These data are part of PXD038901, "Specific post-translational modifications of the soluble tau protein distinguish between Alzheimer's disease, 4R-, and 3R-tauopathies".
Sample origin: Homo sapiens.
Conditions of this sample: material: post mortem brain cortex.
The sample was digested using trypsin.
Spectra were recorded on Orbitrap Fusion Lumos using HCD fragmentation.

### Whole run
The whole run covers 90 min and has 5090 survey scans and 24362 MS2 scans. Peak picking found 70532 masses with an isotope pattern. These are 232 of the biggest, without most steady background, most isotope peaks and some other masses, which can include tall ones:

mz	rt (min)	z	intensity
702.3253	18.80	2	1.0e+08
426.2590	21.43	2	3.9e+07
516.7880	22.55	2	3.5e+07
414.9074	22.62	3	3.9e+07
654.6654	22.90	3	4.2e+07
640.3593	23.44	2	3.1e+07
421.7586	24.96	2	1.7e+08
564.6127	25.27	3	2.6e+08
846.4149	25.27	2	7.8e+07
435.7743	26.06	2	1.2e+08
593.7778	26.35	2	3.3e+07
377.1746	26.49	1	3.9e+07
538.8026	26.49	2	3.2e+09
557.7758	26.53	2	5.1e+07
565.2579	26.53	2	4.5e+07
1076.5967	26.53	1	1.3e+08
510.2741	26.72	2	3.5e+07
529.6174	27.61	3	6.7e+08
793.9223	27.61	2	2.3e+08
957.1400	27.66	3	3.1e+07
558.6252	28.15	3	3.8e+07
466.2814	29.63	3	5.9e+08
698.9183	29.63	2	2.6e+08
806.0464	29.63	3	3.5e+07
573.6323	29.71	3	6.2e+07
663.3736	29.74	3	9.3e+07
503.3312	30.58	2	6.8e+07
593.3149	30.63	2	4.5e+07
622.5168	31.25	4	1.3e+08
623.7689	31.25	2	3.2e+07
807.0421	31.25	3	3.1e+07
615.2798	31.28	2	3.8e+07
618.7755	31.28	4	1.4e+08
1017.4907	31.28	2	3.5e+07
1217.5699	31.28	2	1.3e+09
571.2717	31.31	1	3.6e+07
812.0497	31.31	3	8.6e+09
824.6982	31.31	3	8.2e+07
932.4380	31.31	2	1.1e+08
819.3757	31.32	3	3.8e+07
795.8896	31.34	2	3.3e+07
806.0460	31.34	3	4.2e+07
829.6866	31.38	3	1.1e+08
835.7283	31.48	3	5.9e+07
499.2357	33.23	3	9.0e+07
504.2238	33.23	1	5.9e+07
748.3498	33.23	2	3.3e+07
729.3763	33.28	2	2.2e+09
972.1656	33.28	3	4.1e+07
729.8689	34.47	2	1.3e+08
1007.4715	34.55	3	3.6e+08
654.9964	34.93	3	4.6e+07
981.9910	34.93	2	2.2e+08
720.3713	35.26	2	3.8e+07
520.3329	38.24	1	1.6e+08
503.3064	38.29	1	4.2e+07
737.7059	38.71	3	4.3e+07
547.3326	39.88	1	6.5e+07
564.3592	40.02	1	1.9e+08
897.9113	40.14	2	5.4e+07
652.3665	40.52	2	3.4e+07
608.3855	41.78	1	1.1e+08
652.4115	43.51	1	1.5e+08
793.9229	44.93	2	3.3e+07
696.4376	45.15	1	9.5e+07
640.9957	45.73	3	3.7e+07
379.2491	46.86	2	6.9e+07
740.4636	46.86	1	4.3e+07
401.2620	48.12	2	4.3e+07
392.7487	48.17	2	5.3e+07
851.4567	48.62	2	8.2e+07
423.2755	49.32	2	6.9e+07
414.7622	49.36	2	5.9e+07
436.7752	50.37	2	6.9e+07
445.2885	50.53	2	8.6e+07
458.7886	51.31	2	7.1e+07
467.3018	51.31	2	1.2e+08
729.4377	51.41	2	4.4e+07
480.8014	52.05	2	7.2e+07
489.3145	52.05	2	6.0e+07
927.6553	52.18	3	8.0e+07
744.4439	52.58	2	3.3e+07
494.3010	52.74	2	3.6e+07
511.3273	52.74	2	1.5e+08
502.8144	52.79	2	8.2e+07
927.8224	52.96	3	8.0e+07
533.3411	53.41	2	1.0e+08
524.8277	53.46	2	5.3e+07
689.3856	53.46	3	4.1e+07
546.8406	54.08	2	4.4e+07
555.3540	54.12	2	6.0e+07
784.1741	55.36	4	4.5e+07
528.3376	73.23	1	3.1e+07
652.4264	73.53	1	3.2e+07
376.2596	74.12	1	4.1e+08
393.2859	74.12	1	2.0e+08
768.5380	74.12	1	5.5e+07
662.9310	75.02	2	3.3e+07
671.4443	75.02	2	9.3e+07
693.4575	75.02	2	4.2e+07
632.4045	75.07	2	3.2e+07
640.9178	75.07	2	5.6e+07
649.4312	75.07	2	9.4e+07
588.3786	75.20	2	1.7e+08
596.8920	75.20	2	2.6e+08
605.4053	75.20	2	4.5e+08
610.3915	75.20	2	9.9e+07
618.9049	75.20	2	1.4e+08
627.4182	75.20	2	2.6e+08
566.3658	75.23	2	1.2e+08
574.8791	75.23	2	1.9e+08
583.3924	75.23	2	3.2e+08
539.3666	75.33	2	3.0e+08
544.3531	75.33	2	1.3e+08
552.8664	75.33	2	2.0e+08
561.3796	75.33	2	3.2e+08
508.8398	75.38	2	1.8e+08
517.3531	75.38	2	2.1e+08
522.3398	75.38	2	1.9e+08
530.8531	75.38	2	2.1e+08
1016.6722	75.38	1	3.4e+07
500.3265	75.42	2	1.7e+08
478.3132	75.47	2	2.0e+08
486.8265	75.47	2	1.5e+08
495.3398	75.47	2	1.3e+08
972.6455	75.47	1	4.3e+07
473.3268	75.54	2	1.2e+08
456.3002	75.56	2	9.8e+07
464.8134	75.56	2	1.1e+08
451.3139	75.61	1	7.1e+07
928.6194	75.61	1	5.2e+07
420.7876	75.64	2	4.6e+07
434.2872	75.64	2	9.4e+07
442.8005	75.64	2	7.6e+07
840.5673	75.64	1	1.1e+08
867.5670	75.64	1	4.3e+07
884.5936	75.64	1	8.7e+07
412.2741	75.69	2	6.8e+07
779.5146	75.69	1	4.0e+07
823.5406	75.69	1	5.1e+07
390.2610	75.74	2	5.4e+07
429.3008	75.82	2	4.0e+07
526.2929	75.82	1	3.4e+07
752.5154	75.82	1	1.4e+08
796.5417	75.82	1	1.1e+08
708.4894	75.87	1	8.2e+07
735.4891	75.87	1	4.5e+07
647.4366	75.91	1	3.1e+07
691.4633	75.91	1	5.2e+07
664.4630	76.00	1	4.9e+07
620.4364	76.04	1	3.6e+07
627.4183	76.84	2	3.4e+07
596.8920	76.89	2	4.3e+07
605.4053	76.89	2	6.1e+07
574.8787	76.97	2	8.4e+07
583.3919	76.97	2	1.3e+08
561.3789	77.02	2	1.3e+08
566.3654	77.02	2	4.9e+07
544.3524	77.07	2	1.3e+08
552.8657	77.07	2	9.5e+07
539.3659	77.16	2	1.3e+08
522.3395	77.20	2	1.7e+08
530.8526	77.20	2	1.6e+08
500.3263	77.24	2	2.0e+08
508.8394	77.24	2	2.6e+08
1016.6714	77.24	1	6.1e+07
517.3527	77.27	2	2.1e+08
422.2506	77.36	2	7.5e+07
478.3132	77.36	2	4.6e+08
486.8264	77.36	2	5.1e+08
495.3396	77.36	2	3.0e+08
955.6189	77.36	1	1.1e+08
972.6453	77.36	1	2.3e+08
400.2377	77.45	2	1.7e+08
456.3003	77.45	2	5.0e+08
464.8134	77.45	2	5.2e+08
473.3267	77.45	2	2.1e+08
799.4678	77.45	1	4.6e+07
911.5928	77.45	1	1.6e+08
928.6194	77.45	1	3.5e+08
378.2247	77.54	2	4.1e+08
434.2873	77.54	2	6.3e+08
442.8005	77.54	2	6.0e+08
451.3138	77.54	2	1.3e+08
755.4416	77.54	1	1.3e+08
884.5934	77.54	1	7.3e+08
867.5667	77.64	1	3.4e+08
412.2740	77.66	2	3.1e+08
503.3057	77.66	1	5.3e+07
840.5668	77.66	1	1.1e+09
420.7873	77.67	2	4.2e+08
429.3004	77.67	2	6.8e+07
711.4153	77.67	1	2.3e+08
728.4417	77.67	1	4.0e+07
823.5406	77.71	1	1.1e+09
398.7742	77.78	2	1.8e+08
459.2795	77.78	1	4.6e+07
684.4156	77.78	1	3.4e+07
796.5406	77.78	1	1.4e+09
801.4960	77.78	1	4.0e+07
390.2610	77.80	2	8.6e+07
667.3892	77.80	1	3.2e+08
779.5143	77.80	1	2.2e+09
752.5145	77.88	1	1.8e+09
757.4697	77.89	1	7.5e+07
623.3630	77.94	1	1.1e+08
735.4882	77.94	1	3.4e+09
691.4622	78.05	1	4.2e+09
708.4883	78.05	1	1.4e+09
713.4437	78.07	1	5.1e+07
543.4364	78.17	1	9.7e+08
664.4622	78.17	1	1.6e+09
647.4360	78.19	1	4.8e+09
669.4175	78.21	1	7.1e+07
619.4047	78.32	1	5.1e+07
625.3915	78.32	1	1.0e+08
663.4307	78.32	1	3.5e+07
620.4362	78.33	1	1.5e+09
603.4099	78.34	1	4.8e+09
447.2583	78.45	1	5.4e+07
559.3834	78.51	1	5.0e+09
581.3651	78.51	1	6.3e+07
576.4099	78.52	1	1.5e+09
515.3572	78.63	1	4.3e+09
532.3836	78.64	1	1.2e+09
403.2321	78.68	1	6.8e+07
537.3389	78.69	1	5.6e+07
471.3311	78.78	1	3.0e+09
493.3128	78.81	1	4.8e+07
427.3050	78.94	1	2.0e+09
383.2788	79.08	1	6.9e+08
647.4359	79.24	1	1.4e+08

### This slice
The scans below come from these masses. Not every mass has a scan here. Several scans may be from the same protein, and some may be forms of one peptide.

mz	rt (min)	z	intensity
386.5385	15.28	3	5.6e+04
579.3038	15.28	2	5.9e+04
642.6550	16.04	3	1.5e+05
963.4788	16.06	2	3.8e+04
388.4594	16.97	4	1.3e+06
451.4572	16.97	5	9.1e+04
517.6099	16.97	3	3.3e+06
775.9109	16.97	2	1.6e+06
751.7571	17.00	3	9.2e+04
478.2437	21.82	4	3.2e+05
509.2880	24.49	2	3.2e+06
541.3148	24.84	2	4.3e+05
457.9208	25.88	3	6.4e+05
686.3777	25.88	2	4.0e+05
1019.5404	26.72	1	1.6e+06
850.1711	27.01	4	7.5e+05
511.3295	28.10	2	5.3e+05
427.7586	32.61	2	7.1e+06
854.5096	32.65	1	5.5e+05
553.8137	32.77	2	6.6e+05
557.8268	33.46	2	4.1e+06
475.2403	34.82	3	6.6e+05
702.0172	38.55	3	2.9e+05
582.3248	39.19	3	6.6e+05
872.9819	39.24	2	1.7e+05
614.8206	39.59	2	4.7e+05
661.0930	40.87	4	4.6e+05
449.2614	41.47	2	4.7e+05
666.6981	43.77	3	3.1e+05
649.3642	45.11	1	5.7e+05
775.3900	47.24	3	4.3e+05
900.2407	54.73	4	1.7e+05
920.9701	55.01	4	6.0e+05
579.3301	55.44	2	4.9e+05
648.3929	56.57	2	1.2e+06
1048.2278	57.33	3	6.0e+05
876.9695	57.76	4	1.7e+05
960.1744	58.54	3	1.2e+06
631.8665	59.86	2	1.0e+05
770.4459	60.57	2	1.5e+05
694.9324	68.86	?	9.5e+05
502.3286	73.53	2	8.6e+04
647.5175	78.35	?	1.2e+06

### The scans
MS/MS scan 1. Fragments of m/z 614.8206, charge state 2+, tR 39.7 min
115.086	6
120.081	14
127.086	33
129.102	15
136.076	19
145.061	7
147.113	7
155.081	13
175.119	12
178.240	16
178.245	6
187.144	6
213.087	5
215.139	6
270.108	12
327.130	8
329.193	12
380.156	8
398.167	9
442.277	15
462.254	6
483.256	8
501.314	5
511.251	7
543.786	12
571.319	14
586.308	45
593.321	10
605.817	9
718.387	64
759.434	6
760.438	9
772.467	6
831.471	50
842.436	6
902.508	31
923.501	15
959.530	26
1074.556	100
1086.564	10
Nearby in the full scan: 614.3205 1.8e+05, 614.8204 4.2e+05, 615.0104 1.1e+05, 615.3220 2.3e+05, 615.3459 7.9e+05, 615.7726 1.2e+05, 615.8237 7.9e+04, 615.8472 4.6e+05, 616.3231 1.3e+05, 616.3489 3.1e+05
Peaks accounted for: 175.119 = y1 +R; 329.193 = y3 +GP; 442.277 = y4 +L; 571.319 = y5 +E; 718.387 = y6 +F; 831.471 = y7 +I; 902.508 = y8 +A; 959.530 = y9 +G; 1074.556 = y10 +N(+0.98); 586.308 = y11++ +P; 155.081 = b2 +GP; 270.108 = b3 +N(+0.98); 327.130 = b4 +G; 398.167 = b5 +A; 511.251 = b6 +I; 380.156 = b5-H2O; 127.086 = a2; 483.256 = a6; 605.817 = prec-H2O++; 213.087 = internal-PN(+0.98); 120.081 = imm F
Match: GPN(+0.98)GAIFELGPR
Match probability: 0.99
Protein: Protoporphyrinogen oxidase (PPOX, P50336)

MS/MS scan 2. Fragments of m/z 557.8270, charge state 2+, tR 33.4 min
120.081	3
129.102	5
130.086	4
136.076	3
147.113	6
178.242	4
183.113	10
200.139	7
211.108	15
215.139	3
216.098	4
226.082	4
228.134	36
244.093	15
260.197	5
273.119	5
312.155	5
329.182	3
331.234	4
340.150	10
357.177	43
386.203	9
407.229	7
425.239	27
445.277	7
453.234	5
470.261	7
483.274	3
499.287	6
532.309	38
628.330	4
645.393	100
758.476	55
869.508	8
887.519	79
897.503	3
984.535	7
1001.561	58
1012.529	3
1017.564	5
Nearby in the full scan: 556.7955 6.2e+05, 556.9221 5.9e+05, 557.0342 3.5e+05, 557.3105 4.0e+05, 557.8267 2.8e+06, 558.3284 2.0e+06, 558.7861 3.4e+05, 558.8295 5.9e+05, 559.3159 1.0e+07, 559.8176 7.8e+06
Peaks accounted for: 147.113 = y1 +K; 260.197 = y2 +L; 331.234 = y3 +A; 445.277 = y4 +N; 532.309 = y5 +S; 645.393 = y6 +L; 758.476 = y7 +I; 887.519 = y8 +E; 1001.561 = y9 +N; 228.134 = b2 +IN; 357.177 = b3 +E; 470.261 = b4 +I; 129.102 = y1-H2O; 130.086 = y1-NH3; 869.508 = y8-H2O; 984.535 = y9-NH3; 211.108 = b2-NH3; 340.150 = b3-NH3; 453.234 = b4-NH3; 200.139 = a2; 329.182 = a3; 216.098 = internal-NE-CO; 226.082 = internal-NE-H2O; 244.093 = internal-NE; 273.119 = internal-SNA; 386.203 = internal-LSNA
Match: INEILSNALK
Match probability: 0.99
Protein: Heterogeneous nuclear ribonucleoprotein M (HNRNPM, P52272)

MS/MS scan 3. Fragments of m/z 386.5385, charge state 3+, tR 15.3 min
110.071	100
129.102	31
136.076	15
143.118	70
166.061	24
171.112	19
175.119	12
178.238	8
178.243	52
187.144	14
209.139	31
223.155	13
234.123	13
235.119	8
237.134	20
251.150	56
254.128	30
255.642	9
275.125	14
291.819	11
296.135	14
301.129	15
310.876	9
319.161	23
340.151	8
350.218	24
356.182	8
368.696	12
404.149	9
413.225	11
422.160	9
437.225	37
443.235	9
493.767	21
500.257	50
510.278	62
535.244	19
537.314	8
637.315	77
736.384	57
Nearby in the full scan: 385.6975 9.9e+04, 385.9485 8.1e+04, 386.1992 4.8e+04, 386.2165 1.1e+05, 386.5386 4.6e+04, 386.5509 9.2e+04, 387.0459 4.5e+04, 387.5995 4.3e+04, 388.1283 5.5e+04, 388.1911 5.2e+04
Peaks accounted for: 175.119 = y1 +R; 413.225 = y3 +HT; 510.278 = y4 +P; 255.642 = y4++; 275.125 = b2 +HH; 422.160 = b3 +M(+15.99); 535.244 = b4 +I; 404.149 = b3-H2O; 110.071 = imm H
Match: HHM(+15.99)ILPHTR
Match probability: 0.99
Protein: FAST kinase domain-containing protein 5, mitochondrial (FASTKD5, Q7L8L6)
Another precursor seems to contribute: AVLHVHGGGGPR (3+, m/z 386.22): 171.112 = b2; 443.235 = y5; 500.257 = y6; 637.315 = y7; 736.384 = y8

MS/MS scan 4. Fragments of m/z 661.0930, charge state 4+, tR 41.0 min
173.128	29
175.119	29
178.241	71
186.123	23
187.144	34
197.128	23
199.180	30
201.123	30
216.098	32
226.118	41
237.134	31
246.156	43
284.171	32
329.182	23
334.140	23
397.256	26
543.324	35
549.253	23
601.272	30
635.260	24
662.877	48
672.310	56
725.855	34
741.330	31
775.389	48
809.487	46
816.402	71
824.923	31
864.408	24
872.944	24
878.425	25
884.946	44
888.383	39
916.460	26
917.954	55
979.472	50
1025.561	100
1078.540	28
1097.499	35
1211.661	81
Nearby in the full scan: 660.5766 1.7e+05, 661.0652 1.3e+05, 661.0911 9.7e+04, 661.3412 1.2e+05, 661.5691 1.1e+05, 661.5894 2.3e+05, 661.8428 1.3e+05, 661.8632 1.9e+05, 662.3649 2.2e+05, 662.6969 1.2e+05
Peaks accounted for: 284.171 = y2 +HK; 397.256 = y3 +L; 809.487 = y7; 1025.561 = y9 +SE; 1211.661 = y11 +SV; 662.877 = y12++ +L; 237.134 = b2 +VH; 601.272 = b5 +SYN; 672.310 = b6 +A; 888.383 = b8 +SE; 741.330 = b7-H2O; 329.182 = internal-SQL
Match: VHSYNASETSQLLSVSEGELILHK
Match probability: 0.90
Protein: FAST kinase domain-containing protein 5, mitochondrial (FASTKD5, Q7L8L6)

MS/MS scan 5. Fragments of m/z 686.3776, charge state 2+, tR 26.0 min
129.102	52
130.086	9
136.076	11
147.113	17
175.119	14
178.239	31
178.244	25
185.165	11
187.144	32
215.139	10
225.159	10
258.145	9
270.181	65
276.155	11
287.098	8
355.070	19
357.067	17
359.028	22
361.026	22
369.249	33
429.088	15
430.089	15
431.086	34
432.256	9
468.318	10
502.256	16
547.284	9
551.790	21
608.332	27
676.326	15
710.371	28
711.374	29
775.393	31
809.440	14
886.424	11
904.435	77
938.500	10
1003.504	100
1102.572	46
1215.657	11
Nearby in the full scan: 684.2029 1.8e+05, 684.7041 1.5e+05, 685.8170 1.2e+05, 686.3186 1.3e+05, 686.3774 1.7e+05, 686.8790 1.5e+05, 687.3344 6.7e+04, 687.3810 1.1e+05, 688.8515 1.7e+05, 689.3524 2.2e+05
Peaks accounted for: 147.113 = y1 +K; 276.155 = y2 +E; 432.256 = y3 +R; 547.284 = y4 +D; 676.326 = y5 +E; 775.393 = y6 +V; 904.435 = y7 +E; 1003.504 = y8 +V; 502.256 = y8++; 1102.572 = y9 +V; 551.790 = y9++; 1215.657 = y10 +I; 608.332 = y10++; 270.181 = b3 +GVI; 369.249 = b4 +V; 468.318 = b5 +V; 130.086 = y1-NH3; 258.145 = y2-H2O; 886.424 = y7-H2O; 129.102 = a2
Match: GVIVVEVEDREK
Match probability: 0.99
Protein: Translational activator of cytochrome c oxidase 1 (TACO1, Q9BSH4)

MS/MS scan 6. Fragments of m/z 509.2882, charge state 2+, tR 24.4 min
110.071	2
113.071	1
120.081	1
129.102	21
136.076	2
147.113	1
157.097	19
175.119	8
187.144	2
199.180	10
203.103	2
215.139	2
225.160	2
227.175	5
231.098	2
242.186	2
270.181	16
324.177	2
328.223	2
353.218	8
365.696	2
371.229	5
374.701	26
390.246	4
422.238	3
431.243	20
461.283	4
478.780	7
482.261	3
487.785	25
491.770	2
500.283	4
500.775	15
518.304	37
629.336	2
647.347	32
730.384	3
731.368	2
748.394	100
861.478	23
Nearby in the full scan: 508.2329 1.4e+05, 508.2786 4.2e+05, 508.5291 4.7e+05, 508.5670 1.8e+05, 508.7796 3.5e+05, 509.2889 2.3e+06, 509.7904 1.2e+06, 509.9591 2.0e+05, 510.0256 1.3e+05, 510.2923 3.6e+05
Peaks accounted for: 175.119 = y1 +R; 390.246 = y3 +SK; 518.304 = y4 +Q; 647.347 = y5 +E; 324.177 = y5++; 242.186 = b2 +KL; 371.229 = b3 +E; 629.336 = y5-H2O; 225.160 = b2-NH3; 353.218 = b3-H2O; 482.261 = b4-H2O; 500.283 = prec-H2O++; 500.775 = prec-NH3++
Match: KLEEQSKR
Match probability: 0.99
Protein: Ras and EF-hand domain-containing protein (RASEF, Q8IZ41)

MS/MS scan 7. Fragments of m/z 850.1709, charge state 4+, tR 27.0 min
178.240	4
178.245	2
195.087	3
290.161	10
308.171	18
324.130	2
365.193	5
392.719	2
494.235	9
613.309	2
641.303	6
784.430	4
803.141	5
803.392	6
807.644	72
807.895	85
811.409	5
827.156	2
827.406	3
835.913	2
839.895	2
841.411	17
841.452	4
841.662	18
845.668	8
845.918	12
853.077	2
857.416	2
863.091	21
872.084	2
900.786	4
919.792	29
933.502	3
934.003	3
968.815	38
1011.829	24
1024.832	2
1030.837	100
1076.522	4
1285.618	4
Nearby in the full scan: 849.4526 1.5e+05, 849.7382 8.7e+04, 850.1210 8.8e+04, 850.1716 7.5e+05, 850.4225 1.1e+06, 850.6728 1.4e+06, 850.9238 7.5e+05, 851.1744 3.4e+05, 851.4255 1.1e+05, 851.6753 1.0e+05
Peaks accounted for: 784.430 = y8; 392.719 = y8++; 841.452 = y9 +G; 863.091 = y28+++; 900.786 = y29+++ +L; 919.792 = y30+++ +G; 968.815 = y31+++ +F; 1011.829 = y32+++ +E; 1030.837 = y33+++ +G; 1076.522 = y34+++ +H; 807.644 = y34++++; 835.913 = y35++++ +L; 308.171 = b3 +GLH; 365.193 = b4 +G; 494.235 = b5 +E; 641.303 = b6 +F; 811.409 = b8 +GL; 853.077 = b27+++; 872.084 = b28+++ +G; 1285.618 = y28-NH3++; 290.161 = b3-H2O; 613.309 = a6; 845.668 = prec-H2O++++; 845.918 = prec-NH3++++; 195.087 = internal-HG; 324.130 = internal-HGE; 807.895 = y34++++ M+1
Match: GLHGEFGLP(+15.99)GP(+15.99)AGPRGERGPP(+15.99)GESGAAGPTGPIGSR
Match probability: 0.10
Lower-ranked matches: GLHGEFGLP(+15.99)GPAGP(+15.99)RGERGPP(+15.99)GESGAAGPTGPIGSR (confidence 0.10); GLHGEFGLP(+15.99)GPAGPRGERGP(+15.99)P(+15.99)GESGAAGPTGPIGSR (confidence 0.10)
Protein: Collagen alpha-2(I) chain (COL1A2, P08123), if the peptide is right

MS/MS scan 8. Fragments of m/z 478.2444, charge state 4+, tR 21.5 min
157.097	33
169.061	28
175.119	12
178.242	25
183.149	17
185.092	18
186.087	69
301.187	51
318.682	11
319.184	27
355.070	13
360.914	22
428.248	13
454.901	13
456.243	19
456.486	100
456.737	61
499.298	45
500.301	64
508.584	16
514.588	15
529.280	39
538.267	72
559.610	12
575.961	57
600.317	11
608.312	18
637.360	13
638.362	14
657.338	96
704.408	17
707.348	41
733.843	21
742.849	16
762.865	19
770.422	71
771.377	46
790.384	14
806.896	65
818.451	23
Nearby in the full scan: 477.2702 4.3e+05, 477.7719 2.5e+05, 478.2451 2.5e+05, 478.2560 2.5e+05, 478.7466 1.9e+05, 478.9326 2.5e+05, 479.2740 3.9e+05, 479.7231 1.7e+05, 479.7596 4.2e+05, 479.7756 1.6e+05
Peaks accounted for: 707.348 = y11++; 771.377 = y12++ +Q; 514.588 = y12+++; 806.896 = y13++ +A; 538.267 = y13+++; 575.961 = y14+++ +L; 608.312 = y15+++ +P; 456.486 = y15++++; 185.092 = b2 +SP; 762.865 = y12-NH3++; 157.097 = a2; 456.737 = y15++++ M+1
Match: SPLAQMEEERREHVAK
Match probability: 0.90
Protein: Septin-7 (SEPTIN7, Q16181)
Another precursor seems to contribute: GQIGAPMPGK (2+, m/z 478.26): 186.087 = b2; 301.187 = y3; 529.280 = y5; 600.317 = y6; 657.338 = y7; 770.422 = y8

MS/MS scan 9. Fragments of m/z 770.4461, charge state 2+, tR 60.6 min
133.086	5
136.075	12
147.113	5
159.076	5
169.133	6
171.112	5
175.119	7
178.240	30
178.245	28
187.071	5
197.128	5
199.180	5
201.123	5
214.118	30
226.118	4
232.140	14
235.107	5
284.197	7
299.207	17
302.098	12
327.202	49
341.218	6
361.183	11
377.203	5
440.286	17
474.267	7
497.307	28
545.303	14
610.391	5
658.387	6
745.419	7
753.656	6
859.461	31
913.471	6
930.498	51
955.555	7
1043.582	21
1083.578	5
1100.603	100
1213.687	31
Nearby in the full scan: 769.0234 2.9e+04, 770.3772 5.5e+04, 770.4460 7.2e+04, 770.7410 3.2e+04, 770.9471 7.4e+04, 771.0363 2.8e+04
Peaks accounted for: 175.119 = y1 +R; 232.140 = y2 +G; 361.183 = y3 +E; 474.267 = y4 +I; 545.303 = y5 +A; 658.387 = y6 +L; 745.419 = y7 +S; 859.461 = y8 +N; 930.498 = y9 +A; 1043.582 = y10 +L; 1100.603 = y11 +G; 1213.687 = y12 +L; 214.118 = b2 +(+43.01)-LG; 327.202 = b3 +L; 440.286 = b4 +L; 497.307 = b5 +G; 610.391 = b6 +L; 913.471 = y9-NH3; 1083.578 = y11-NH3; 299.207 = a3; 159.076 = internal-EG-CO; 171.112 = internal-GL; 187.071 = internal-EG; 201.123 = internal-SL; 284.197 = internal-GLL; 341.218 = internal-GLLG
Match: (+43.01)-LGLLGLANSLAIEGR
Match probability: 0.90
Protein: Peroxisomal multifunctional enzyme type 2 (HSD17B4, P51659)

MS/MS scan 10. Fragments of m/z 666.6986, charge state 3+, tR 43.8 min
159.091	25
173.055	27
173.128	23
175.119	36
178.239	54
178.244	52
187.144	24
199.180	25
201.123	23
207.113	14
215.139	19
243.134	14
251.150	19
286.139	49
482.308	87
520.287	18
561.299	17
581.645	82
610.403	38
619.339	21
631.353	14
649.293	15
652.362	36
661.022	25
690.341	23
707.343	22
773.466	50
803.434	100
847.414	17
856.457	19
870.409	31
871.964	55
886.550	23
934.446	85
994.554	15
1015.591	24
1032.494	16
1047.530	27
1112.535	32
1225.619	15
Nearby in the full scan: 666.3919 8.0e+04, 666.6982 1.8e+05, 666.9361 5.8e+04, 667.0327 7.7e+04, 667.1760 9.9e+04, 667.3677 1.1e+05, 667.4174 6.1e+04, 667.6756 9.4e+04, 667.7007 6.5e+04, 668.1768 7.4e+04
Peaks accounted for: 175.119 = y1 +R; 482.308 = y4 +PLP; 610.403 = y5 +K; 773.466 = y6 +Y; 886.550 = y7 +L; 1015.591 = y8 +E; 803.434 = y13++; 871.964 = y14++ +H; 581.645 = y14+++; 619.339 = y15+++ +L; 707.343 = b6; 870.409 = b7 +Y; 1112.535 = b9 +LE; 1225.619 = b10 +L; 661.022 = prec-NH3+++; 215.139 = internal-LE-CO; 243.134 = internal-LE; 251.150 = internal-LH
Match: (+43.01)-VLHGEQYLELYKPLPR
Match probability: 0.70
Protein: Peroxisomal multifunctional enzyme type 2 (HSD17B4, P51659), if the peptide is right

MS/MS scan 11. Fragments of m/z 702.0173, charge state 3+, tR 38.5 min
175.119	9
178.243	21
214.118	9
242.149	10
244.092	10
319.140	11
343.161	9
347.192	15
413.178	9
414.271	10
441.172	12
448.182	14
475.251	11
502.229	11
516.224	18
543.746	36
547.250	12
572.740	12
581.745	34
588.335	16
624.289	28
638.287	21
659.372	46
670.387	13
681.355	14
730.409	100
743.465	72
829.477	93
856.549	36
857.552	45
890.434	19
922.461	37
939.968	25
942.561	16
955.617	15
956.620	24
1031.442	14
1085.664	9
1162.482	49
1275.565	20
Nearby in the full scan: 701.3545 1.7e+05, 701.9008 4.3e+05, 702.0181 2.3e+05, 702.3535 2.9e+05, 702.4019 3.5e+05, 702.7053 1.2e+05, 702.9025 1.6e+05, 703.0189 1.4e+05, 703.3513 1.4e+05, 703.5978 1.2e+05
Peaks accounted for: 347.192 = y3 +AEK; 475.251 = y4 +Q; 588.335 = y5 +I; 659.372 = y6 +A; 730.409 = y7 +A; 829.477 = y8 +V; 942.561 = y9 +I; 441.172 = b4; 1031.442 = b9; 516.224 = b9++; 1162.482 = b10 +M; 581.745 = b10++; 1275.565 = b11 +I; 638.287 = b11++; 572.740 = b10-H2O++; 413.178 = a4; 242.149 = internal-IQ
Match: STDHPKYSDMIVAAIQAEK
Match probability: 0.99
Protein: Histone H1.0 (H1-0, P07305)
Another precursor seems to contribute: FGNEVIPVTVTVK (2+, m/z 701.90): 319.140 = b3; 448.182 = b4; 547.250 = b5; 743.465 = y7; 856.549 = y8; 955.617 = y9

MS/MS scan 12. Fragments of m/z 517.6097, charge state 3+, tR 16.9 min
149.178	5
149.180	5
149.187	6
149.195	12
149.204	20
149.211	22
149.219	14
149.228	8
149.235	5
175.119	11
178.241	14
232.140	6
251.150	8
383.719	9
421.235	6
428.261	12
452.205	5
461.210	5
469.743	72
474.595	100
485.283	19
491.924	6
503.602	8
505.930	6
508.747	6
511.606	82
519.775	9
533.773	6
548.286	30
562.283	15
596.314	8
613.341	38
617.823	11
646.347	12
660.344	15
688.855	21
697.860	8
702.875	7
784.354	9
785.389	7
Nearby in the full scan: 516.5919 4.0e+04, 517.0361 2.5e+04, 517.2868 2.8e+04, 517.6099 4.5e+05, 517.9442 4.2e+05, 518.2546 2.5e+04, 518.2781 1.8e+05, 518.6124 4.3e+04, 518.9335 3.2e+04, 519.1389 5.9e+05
Peaks accounted for: 175.119 = y1 +R; 232.140 = y2 +G; 428.261 = y4 +PV; 485.283 = y5 +G; 613.341 = y6 +Q; 785.389 = y8 +GD; 519.775 = y10++ +PR; 548.286 = y11++ +G; 474.595 = y14+++ +GLR; 383.719 = b7++; 469.743 = b9++ +GD; 533.773 = b10++ +Q; 562.283 = b11++ +G; 660.344 = b13++ +PV; 688.855 = b14++ +G; 596.314 = y6-NH3; 617.823 = y12-NH3++; 702.875 = y14-NH3++; 511.606 = prec-H2O+++
Match: EGLRGPRGDQGPVGR
Match probability: 0.99
Protein: Collagen alpha-2(I) chain (COL1A2, P08123)

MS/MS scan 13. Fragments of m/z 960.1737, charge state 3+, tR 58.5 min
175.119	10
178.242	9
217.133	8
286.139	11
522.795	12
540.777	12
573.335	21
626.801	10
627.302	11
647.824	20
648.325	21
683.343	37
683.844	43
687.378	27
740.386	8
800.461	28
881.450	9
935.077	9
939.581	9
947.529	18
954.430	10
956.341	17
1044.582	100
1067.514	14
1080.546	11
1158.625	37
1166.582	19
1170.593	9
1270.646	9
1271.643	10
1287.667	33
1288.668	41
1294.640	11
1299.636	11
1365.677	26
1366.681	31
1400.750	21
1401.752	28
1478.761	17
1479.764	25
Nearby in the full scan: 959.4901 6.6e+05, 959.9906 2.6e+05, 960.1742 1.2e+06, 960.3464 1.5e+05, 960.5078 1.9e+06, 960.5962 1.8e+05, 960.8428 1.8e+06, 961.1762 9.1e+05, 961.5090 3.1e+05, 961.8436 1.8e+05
Peaks accounted for: 175.119 = y1 +R; 573.335 = y5; 687.378 = y6 +N; 800.461 = y7 +L; 947.529 = y8 +F; 1044.582 = y9 +P; 522.795 = y9++; 1158.625 = y10 +N; 1287.667 = y11 +E; 1400.750 = y12 +I; 286.139 = b3 +LGD; 954.430 = b9; 1067.514 = b10 +L; 1166.582 = b11 +V; 1294.640 = b12 +Q; 647.824 = b12++; 1365.677 = b13 +A; 683.343 = b13++; 1478.761 = b14 +I; 1270.646 = y11-NH3; 1288.668 = y23-NH3++; 648.325 = b12++ M+1; 683.844 = b13++ M+1; 1271.643 = y11-NH3 M+1; 1366.681 = b13 M+1; 1401.752 = y12 M+1; 1479.764 = b14 M+1
Match: LGDPAEYAHLVQAIIENPFLNGEVIR
Match probability: 0.99
Protein: 3-hydroxyacyl-CoA dehydrogenase type-2 (HSD17B10, Q99714)

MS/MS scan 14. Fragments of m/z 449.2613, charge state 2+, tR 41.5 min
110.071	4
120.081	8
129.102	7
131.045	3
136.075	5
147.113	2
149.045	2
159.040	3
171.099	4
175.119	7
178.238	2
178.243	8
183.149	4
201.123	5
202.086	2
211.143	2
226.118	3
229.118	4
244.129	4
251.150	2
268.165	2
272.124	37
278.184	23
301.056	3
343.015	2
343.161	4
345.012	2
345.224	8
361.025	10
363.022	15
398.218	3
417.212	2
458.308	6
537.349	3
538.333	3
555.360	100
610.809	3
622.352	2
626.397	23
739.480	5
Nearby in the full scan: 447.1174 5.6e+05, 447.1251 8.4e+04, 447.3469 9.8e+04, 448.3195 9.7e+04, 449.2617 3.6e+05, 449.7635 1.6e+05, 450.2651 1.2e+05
Peaks accounted for: 175.119 = y1 +R; 345.224 = y3 +GI; 458.308 = y4 +I; 555.360 = y5 +P; 278.184 = y5++; 626.397 = y6 +A; 739.480 = y7 +L; 159.040 = b1 +(+43.01)-D; 272.124 = b2 +L; 343.161 = b3 +A; 538.333 = y5-NH3; 131.045 = a1; 244.129 = a2; 183.149 = internal-PI-CO; 211.143 = internal-PI; 268.165 = internal-PIG
Match: (+43.01)-DLAPIGIR
Match probability: 0.85
Protein: 3-hydroxyacyl-CoA dehydrogenase type-2 (HSD17B10, Q99714)

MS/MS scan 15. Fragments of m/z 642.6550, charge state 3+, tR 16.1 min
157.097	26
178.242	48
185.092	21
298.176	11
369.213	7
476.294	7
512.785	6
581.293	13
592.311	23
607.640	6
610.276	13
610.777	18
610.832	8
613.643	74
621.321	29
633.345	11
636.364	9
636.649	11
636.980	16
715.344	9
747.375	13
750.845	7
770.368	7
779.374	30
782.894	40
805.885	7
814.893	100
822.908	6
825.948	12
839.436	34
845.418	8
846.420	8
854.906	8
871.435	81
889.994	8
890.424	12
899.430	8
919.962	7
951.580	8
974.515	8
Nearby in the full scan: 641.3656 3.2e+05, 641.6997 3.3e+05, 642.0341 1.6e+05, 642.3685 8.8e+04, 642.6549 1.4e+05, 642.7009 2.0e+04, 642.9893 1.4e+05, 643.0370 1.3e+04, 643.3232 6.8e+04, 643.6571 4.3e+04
Relative to scan 8, the neutral mass is about 15.99 Da heavier. Shared peaks include scan 8's b2. Shifted by that mass, divided by the ion's charge: scan 8's y11++ to 715.344, y12++ to 779.374, y13++ to 814.893, y14+++ to 581.293, y15+++ to 613.643.
Peaks accounted for: 512.785 = y8++; 715.344 = y11++ +M(+15.99)EE; 779.374 = y12++ +Q; 814.893 = y13++ +A; 871.435 = y14++ +L; 581.293 = y14+++; 919.962 = y15++ +P; 613.643 = y15+++; 185.092 = b2 +SP; 298.176 = b3 +L; 369.213 = b4 +A; 854.906 = b14++; 890.424 = b15++ +A; 747.375 = y12-CH4SO++; 770.368 = y12-H2O++; 782.894 = y13-CH4SO++; 805.885 = y13-H2O++; 839.436 = y14-CH4SO++; 157.097 = a2; 621.321 = prec-CH4SO+++; 636.649 = prec-H2O+++; 636.980 = prec-NH3+++
Match: SPLAQM(+15.99)EEERREHVAK
Match probability: 0.99
Protein: Septin-7 (SEPTIN7, Q16181)

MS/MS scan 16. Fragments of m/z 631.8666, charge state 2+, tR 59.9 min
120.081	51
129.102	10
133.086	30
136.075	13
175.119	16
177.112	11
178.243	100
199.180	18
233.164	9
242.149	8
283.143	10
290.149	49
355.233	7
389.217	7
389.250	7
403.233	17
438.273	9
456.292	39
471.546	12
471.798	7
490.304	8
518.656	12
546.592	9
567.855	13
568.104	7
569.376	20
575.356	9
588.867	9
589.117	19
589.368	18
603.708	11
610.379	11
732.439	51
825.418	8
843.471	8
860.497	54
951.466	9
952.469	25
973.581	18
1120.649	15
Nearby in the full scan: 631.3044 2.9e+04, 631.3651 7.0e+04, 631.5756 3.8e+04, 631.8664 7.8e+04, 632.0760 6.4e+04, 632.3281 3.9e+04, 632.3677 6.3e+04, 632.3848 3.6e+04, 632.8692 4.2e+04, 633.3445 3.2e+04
Peaks accounted for: 175.119 = y1 +R; 456.292 = y4 +PAI; 569.376 = y5 +L; 732.439 = y6 +Y; 860.497 = y7 +Q; 973.581 = y8 +L; 1120.649 = y9 +F; 290.149 = b2 +(+43.01)-VF; 403.233 = b3 +L; 843.471 = y7-NH3; 242.149 = internal-LQ; 389.217 = internal-FLQ; 120.081 = imm F; 136.075 = imm Y
Match: (+43.01)-VFLQYLPAIR
Match probability: 0.85
Protein: Guanine nucleotide-binding protein subunit alpha-13 (GNA13, Q14344)

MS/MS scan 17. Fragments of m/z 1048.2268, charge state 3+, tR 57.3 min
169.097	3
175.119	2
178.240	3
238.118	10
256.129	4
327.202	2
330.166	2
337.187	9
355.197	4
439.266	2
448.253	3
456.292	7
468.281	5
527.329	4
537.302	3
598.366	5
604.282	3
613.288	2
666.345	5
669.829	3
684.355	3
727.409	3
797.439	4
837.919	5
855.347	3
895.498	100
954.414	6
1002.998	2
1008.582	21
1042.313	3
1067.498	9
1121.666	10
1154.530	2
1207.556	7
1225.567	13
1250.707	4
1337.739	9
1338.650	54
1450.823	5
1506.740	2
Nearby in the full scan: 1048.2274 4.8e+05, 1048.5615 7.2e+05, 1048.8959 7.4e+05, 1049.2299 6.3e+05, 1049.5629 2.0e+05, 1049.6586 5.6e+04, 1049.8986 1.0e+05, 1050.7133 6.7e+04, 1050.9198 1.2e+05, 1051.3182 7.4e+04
Peaks accounted for: 175.119 = y1 +R; 456.292 = y4 +PLA; 527.329 = y5 +A; 598.366 = y6 +A; 727.409 = y7 +E; 895.498 = y9 +PA; 448.253 = y9++; 1008.582 = y10 +L; 1121.666 = y11 +L; 1250.707 = y12 +E; 1337.739 = y13 +S; 1450.823 = y14 +L; 855.347 = b8; 954.414 = b9 +V; 1067.498 = b10 +I; 1154.530 = b11 +S; 1225.567 = b12 +A; 613.288 = b12++; 1338.650 = b13 +I; 669.829 = b13++; 1506.740 = b15 +PA; 439.266 = y4-NH3; 1207.556 = b12-H2O; 604.282 = b12-H2O++; 837.919 = b17-H2O++; 169.097 = internal-PA; 238.118 = internal-PAS-H2O; 256.129 = internal-PAS; 330.166 = internal-SLE; 355.197 = internal-PASV; 468.281 = internal-PASVL
Match: DSSLEADHVISAIPASVLSELLPAEAAPLAR
Match probability: 0.99
Protein: Protoporphyrinogen oxidase (PPOX, P50336)

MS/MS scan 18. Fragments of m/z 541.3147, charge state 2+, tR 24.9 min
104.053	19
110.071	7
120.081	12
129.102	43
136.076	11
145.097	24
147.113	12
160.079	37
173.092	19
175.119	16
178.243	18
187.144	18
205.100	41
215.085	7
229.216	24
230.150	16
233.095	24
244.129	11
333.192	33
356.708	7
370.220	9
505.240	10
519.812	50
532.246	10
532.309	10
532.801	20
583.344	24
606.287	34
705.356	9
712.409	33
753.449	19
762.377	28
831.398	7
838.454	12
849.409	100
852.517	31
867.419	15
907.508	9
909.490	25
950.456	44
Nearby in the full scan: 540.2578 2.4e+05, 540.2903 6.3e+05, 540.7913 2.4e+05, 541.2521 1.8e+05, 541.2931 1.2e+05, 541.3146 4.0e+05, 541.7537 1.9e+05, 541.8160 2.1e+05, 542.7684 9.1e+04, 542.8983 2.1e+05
Peaks accounted for: -
Match: unknown

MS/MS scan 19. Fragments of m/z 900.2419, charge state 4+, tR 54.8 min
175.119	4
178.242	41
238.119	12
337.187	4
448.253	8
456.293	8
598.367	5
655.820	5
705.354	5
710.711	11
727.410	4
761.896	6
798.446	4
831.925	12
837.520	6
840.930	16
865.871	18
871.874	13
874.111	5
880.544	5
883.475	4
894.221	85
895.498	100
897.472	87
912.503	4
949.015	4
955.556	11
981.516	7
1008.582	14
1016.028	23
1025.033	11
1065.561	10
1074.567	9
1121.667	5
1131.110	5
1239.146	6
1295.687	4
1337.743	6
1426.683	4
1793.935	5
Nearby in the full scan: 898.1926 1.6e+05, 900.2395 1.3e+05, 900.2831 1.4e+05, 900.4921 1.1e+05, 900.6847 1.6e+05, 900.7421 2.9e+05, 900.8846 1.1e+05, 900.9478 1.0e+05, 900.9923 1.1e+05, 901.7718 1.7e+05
Compared with scan 17, the neutral mass is about 455.28 Da heavier. Recurring here: that scan's y1, y6, y7, y9, y9++, y10, y11 and y13. Moved by the same mass, divided by the ion's charge: scan 17's b12++ to 840.930 (b16++ here), b13 to 1793.935 (b17 here), b13++ to 897.472 (b17++ here).
Peaks accounted for: 175.119 = y1 +R; 598.367 = y6; 727.410 = y7 +E; 798.446 = y8 +A; 895.498 = y9 +P; 448.253 = y9++; 1008.582 = y10 +L; 1121.667 = y11 +L; 1337.743 = y13 +SE; 456.293 = b4; 655.820 = b12++; 705.354 = b13++ +V; 761.896 = b14++ +I; 840.930 = b16++ +SA; 1793.935 = b17 +I; 897.472 = b17++; 981.516 = b19++ +PA; 1025.033 = b20++ +S; 1074.567 = b21++ +V; 1131.110 = b22++ +L; 1239.146 = b24++ +SE; 1295.687 = b25++ +L; 831.925 = b16-H2O++; 1016.028 = b20-H2O++; 1065.561 = b21-H2O++
Match: VSLRDSSLEADHVISAIPASVLSELLPAEAAPLAR
Match probability: 0.99
Protein: Protoporphyrinogen oxidase (PPOX, P50336)

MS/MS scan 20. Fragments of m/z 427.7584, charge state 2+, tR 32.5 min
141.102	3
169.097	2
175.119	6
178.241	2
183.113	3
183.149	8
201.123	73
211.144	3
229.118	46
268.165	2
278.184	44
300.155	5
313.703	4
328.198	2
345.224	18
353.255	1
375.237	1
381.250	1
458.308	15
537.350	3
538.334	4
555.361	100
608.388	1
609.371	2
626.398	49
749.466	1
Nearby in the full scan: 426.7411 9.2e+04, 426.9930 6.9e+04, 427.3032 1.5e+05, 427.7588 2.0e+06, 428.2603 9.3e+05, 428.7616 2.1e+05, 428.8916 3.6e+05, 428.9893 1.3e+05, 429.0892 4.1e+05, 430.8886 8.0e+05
Against scan 14, the neutral mass is about 43.01 Da lighter. Shared peaks include scan 14's y1, y3, y4, y5, y5++ and y6. Shifted by that mass: that scan's b2 to 229.118, b3 to 300.155.
Peaks accounted for: 175.119 = y1 +R; 345.224 = y3 +GI; 458.308 = y4 +I; 555.361 = y5 +P; 278.184 = y5++; 626.398 = y6 +A; 313.703 = y6++; 229.118 = b2 +DL; 300.155 = b3 +A; 328.198 = y3-NH3; 538.334 = y5-NH3; 609.371 = y6-NH3; 201.123 = a2; 141.102 = internal-AP-CO; 169.097 = internal-AP; 183.149 = internal-PI-CO; 211.144 = internal-PI; 268.165 = internal-PIG; 381.250 = internal-PIGI
Match: DLAPIGIR
Match probability: 0.99
Protein: 3-hydroxyacyl-CoA dehydrogenase type-2 (HSD17B10, Q99714)

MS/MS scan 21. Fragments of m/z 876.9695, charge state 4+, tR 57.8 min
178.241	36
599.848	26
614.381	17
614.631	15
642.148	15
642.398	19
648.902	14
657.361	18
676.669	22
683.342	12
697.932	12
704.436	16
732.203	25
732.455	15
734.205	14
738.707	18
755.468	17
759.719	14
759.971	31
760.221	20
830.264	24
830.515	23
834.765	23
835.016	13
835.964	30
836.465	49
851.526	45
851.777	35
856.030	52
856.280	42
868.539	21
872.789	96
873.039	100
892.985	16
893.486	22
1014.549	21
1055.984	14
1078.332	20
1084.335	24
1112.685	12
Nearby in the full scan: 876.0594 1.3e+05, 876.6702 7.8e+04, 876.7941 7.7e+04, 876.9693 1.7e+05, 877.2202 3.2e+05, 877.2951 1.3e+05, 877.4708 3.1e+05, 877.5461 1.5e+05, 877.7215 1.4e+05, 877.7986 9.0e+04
Peaks accounted for: 599.848 = y11++; 657.361 = y12++ +N(+0.98); 835.964 = y15++ +PFL; 892.985 = y16++ +N; 683.342 = b13++; 836.465 = y15++ M+1; 893.486 = y16++ M+1
Match: LGDPAEYAHLVQAIIENPFLN(+0.98)GEVIRLDGAIR
Match probability: 0.60
Protein: 3-hydroxyacyl-CoA dehydrogenase type-2 (HSD17B10, Q99714), if the peptide is right

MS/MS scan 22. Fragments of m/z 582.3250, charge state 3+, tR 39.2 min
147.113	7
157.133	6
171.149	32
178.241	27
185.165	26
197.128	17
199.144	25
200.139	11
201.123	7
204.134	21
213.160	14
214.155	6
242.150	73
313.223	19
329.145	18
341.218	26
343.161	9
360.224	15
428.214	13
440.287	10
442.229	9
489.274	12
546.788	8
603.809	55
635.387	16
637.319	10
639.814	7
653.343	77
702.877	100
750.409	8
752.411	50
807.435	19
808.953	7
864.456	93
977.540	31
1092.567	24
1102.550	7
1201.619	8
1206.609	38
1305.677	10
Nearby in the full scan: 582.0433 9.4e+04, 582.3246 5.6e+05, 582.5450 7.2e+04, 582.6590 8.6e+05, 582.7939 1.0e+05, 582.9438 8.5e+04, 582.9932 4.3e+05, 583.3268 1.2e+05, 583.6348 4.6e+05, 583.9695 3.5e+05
Peaks accounted for: 147.113 = y1 +K; 204.134 = y2 +G; 360.224 = y4 +GV; 635.387 = y6 +FK; 750.409 = y7 +D; 807.435 = y8 +G; 864.456 = y9 +G; 977.540 = y10 +L; 489.274 = y10++; 1092.567 = y11 +D; 546.788 = y11++; 1206.609 = y12 +N; 603.809 = y12++; 1305.677 = y13 +V; 653.343 = y13++; 702.877 = y14++ +V; 752.411 = y15++ +V; 808.953 = y16++ +L; 242.150 = b3 +GAL; 341.218 = b4 +V; 440.287 = b5 +V; 214.155 = a3; 313.223 = a4; 171.149 = internal-VV-CO; 185.165 = internal-LV-CO; 199.144 = internal-VV; 213.160 = internal-LV; 329.145 = internal-VND; 343.161 = internal-NDL; 428.214 = internal-VVND; 442.229 = internal-VNDL
Match: GALVVVNDLGGDFKGVGK
Match probability: 0.99
Protein: Peroxisomal multifunctional enzyme type 2 (HSD17B4, P51659)

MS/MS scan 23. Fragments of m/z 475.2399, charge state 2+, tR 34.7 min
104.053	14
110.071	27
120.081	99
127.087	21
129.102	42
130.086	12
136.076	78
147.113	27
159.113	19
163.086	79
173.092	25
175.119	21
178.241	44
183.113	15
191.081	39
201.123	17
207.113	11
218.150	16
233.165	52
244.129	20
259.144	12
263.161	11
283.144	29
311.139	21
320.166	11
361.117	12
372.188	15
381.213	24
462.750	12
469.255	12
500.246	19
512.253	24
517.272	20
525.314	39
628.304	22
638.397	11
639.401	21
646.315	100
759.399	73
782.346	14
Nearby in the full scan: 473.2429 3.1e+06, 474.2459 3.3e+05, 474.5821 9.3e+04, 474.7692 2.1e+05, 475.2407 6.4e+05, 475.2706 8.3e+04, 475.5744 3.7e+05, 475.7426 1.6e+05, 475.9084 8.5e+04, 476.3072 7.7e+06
Peaks accounted for: -
Match: no reliable match

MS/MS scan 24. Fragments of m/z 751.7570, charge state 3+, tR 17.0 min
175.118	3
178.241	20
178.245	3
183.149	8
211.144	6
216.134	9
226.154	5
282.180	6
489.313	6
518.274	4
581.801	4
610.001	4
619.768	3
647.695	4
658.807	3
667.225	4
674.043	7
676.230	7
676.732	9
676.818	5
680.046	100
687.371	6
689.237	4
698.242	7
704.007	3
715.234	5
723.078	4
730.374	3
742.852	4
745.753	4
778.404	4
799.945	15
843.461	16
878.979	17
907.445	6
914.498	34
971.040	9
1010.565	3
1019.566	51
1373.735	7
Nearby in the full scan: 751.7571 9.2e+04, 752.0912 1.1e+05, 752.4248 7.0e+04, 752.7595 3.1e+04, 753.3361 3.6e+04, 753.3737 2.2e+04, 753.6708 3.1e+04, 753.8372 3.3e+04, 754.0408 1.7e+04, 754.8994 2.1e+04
Peaks accounted for: 175.118 = y1 +R; 489.313 = y4 +KVS; 778.404 = y7 +SSD; 907.445 = y8 +E; 518.274 = y9++ +K; 1373.735 = y13; 687.371 = y13++; 799.945 = y15++ +PK; 843.461 = y16++ +S; 878.979 = y17++ +A; 914.498 = y18++ +A; 971.040 = y19++ +L; 647.695 = y19+++; 1019.566 = y20++ +P; 680.046 = y20+++; 216.134 = b2 +SK; 1010.565 = y20-H2O++; 745.753 = prec-H2O+++; 183.149 = internal-PL-CO; 211.144 = internal-PL; 226.154 = internal-KP; 282.180 = internal-PLA
Match: SKPLAASPKPAGLKESSDKVSR
Match probability: 0.99
Protein: Microtubule-associated protein 1B (MAP1B, P46821)

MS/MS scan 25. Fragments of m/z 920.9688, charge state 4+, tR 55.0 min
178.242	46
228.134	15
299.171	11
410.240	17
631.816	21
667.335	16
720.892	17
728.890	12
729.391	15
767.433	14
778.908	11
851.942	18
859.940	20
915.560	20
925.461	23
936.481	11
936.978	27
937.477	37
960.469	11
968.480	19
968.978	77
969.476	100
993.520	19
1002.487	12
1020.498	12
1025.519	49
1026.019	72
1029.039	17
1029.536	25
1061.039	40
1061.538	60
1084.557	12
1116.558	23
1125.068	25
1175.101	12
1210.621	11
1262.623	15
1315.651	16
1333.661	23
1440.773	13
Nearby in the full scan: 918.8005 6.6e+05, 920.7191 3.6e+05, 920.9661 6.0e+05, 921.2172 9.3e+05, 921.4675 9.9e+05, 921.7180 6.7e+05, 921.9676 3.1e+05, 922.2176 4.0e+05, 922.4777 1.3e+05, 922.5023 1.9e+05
Peaks accounted for: 767.433 = y6; 1029.536 = y8 +FD; 1440.773 = y12; 720.892 = y12++; 851.942 = y14++ +FN(+0.98); 925.461 = y15++ +M(+15.99); 968.978 = y16++ +S; 1025.519 = y17++ +I; 1061.039 = y18++ +A; 1125.068 = y19++ +Q; 1002.487 = y26+++; 228.134 = b3 +GIG; 1020.498 = b10; 1262.623 = b12 +IE; 1333.661 = b13 +A; 936.978 = y16-CH4SO++; 960.469 = y16-NH3++; 993.520 = y17-CH4SO++; 1029.039 = y18-CH4SO++; 410.240 = b5-H2O; 1116.558 = b11-NH3; 1315.651 = b13-H2O; 299.171 = internal-AVQ; 937.477 = y16-CH4SO++ M+1; 969.476 = y16++ M+1; 1026.019 = y17++ M+1; 1061.538 = y18++ M+1
Match: GIGTVTFEQSIEAVQAISM(+15.99)FN(+0.98)GQLLFDRPMHVK
Match probability: 0.90
Protein: Heterogeneous nuclear ribonucleoprotein M (HNRNPM, P52272)

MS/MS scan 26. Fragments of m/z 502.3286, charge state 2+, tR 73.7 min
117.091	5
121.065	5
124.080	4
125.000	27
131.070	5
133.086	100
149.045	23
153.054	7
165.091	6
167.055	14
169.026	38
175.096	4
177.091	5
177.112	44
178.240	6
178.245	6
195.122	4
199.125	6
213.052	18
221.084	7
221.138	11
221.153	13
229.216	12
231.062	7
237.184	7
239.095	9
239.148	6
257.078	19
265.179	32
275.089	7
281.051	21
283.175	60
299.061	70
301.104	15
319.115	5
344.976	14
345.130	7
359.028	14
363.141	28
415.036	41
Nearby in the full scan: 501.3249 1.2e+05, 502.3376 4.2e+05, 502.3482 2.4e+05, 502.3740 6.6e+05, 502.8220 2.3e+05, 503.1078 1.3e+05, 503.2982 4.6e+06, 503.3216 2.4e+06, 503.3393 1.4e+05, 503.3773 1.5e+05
Peaks accounted for: -
Match: unassigned

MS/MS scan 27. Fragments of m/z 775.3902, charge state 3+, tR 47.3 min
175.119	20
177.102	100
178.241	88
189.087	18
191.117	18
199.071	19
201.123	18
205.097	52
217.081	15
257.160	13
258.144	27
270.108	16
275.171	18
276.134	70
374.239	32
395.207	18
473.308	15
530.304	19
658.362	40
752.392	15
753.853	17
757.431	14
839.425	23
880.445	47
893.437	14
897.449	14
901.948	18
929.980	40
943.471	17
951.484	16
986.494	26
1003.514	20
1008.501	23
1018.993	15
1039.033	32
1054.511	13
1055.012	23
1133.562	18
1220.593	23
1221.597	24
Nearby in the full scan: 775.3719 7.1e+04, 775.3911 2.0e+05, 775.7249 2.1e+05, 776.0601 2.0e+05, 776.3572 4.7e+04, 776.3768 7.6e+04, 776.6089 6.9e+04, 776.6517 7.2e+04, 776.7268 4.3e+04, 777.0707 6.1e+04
Peaks accounted for: -
Match: unknown

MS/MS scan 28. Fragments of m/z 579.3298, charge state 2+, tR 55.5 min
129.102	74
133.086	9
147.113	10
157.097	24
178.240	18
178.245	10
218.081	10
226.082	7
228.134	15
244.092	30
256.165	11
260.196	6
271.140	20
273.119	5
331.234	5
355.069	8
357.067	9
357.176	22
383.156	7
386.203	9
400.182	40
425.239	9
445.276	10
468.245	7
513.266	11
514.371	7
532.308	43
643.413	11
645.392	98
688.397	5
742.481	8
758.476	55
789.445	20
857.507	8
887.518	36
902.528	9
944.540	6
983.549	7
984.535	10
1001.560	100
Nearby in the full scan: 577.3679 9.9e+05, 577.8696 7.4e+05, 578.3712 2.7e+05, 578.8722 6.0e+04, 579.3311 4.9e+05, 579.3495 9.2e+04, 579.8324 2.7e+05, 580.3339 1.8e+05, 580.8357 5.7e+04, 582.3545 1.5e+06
Against scan 2, this peptide measures about 43.01 Da heavier. Shared peaks include that scan's y2, y3, y4, y5, y6, y7, y8 and y9. Shifted by that mass: that scan's b2 to 271.140, b3 to 400.182, b4 to 513.266.
Peaks accounted for: 147.113 = y1 +K; 260.196 = y2 +L; 331.234 = y3 +A; 445.276 = y4 +N; 532.308 = y5 +S; 645.392 = y6 +L; 758.476 = y7 +I; 887.518 = y8 +E; 1001.560 = y9 +N; 157.097 = b1 +(+43.01)-I; 271.140 = b2 +N; 400.182 = b3 +E; 513.266 = b4 +I; 983.549 = y9-H2O; 984.535 = y9-NH3; 383.156 = b3-NH3; 129.102 = a1; 226.082 = internal-NE-H2O; 244.092 = internal-NE; 273.119 = internal-SNA; 357.176 = internal-NEI; 386.203 = internal-LSNA
Match: (+43.01)-INEILSNALK
Match probability: 0.85
Protein: Heterogeneous nuclear ribonucleoprotein M (HNRNPM, P52272)

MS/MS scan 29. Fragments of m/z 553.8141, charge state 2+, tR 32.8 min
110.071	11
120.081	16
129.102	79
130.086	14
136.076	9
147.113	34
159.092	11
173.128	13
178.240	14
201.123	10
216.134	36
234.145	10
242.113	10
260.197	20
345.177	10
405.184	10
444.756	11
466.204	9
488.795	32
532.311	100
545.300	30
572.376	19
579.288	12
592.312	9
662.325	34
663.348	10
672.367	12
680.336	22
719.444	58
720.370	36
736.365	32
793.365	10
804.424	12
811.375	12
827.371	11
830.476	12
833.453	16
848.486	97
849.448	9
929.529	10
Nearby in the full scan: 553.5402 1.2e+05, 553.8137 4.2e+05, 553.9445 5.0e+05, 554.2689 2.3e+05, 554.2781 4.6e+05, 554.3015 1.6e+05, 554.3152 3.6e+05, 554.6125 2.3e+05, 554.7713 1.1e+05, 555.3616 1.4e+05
Peaks accounted for: 147.113 = y1 +K; 260.197 = y2 +I; 572.376 = y5 +AQI; 719.444 = y6 +F; 848.486 = y7 +E; 488.795 = y8++ +K; 129.102 = y1-H2O; 130.086 = y1-NH3; 830.476 = y7-H2O; 242.113 = b2-NH3; 545.300 = prec-NH3++; 120.081 = imm F
Match: (+43.01)-SKEFAQIIK
Match probability: 0.80
Lower-ranked matches: SK(+43.01)EFAQIIK (confidence 0.05)
Protein: Fumarate hydratase, mitochondrial (FH, P07954)

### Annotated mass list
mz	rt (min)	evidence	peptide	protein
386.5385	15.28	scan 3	HHM(+15.99)ILPHTR	FASTKD5
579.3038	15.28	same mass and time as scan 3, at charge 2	HHM(+15.99)ILPHTR	FASTKD5
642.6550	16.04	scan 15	SPLAQM(+15.99)EEERREHVAK	SEPTIN7
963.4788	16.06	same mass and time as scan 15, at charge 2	SPLAQM(+15.99)EEERREHVAK	SEPTIN7
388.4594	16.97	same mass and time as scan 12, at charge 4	EGLRGPRGDQGPVGR	COL1A2
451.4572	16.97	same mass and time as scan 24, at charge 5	SKPLAASPKPAGLKESSDKVSR	MAP1B
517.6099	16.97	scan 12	EGLRGPRGDQGPVGR	COL1A2
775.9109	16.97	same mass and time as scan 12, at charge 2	EGLRGPRGDQGPVGR	COL1A2
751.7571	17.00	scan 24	SKPLAASPKPAGLKESSDKVSR	MAP1B
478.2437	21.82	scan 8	SPLAQMEEERREHVAK	SEPTIN7
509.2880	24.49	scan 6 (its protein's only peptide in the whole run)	KLEEQSKR	RASEF (rests on one peptide)
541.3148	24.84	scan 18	unknown	-
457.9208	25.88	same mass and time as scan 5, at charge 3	GVIVVEVEDREK	TACO1
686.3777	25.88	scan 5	GVIVVEVEDREK	TACO1
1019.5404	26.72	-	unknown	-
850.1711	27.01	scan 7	GLHGEFGLP(+15.99)GP(+15.99)AGPRGERGPP(+15.99)GESGAAGPTGPIGSR (only a guess)	COL1A2, if the peptide is right
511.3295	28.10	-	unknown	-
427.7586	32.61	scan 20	DLAPIGIR	HSD17B10
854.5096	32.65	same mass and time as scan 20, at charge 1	DLAPIGIR	HSD17B10
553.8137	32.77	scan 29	(+43.01)-SKEFAQIIK (site uncertain)	FH
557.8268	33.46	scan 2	INEILSNALK	HNRNPM
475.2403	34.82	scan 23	unknown	-
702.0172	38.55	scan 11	STDHPKYSDMIVAAIQAEK	H1-0
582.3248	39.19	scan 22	GALVVVNDLGGDFKGVGK	HSD17B4
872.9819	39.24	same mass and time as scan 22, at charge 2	GALVVVNDLGGDFKGVGK	HSD17B4
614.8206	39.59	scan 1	GPN(+0.98)GAIFELGPR	PPOX
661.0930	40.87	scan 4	VHSYNASETSQLLSVSEGELILHK	FASTKD5
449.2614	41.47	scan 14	(+43.01)-DLAPIGIR	HSD17B10
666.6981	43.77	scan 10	(+43.01)-VLHGEQYLELYKPLPR (uncertain)	HSD17B4, if the peptide is right
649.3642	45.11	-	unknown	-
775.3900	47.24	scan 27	unknown	-
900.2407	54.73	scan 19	VSLRDSSLEADHVISAIPASVLSELLPAEAAPLAR	PPOX
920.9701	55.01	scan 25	GIGTVTFEQSIEAVQAISM(+15.99)FN(+0.98)GQLLFDRPMHVK	HNRNPM
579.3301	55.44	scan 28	(+43.01)-INEILSNALK	HNRNPM
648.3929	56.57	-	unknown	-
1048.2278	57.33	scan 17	DSSLEADHVISAIPASVLSELLPAEAAPLAR	PPOX
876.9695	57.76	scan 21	LGDPAEYAHLVQAIIENPFLN(+0.98)GEVIRLDGAIR (uncertain)	HSD17B10, if the peptide is right
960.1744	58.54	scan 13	LGDPAEYAHLVQAIIENPFLNGEVIR	HSD17B10
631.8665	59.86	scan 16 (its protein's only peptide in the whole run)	(+43.01)-VFLQYLPAIR	GNA13 (rests on one peptide)
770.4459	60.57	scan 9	(+43.01)-LGLLGLANSLAIEGR	HSD17B4
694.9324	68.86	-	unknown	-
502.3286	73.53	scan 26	unknown	-
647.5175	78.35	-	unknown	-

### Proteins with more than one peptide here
- Scans 1, 17 and 19: 3 peptides of Protoporphyrinogen oxidase (PPOX, P50336). These scans cover residues 48-59 and 270-304 of its 477 residues.
- Scans 2, 25 and 28: 2 peptides of Heterogeneous nuclear ribonucleoprotein M (HNRNPM, P52272). These scans cover residues 245-277 and 372-381 of its 730 residues.
- Scans 3 and 4: 2 peptides of FAST kinase domain-containing protein 5, mitochondrial (FASTKD5, Q7L8L6). These scans cover residues 127-150 and 578-586 of its 764 residues.
- Scans 9 and 22: 2 peptides of Peroxisomal multifunctional enzyme type 2 (HSD17B4, P51659). These scans cover residues 33-50 and 169-183 of its 736 residues. Scan 10 may belong here too.
- Scans 13, 14 and 20: 2 peptides of 3-hydroxyacyl-CoA dehydrogenase type-2 (HSD17B10, Q99714). These scans cover residues 185-192 and 227-252 of its 261 residues. Scan 21 may belong here too.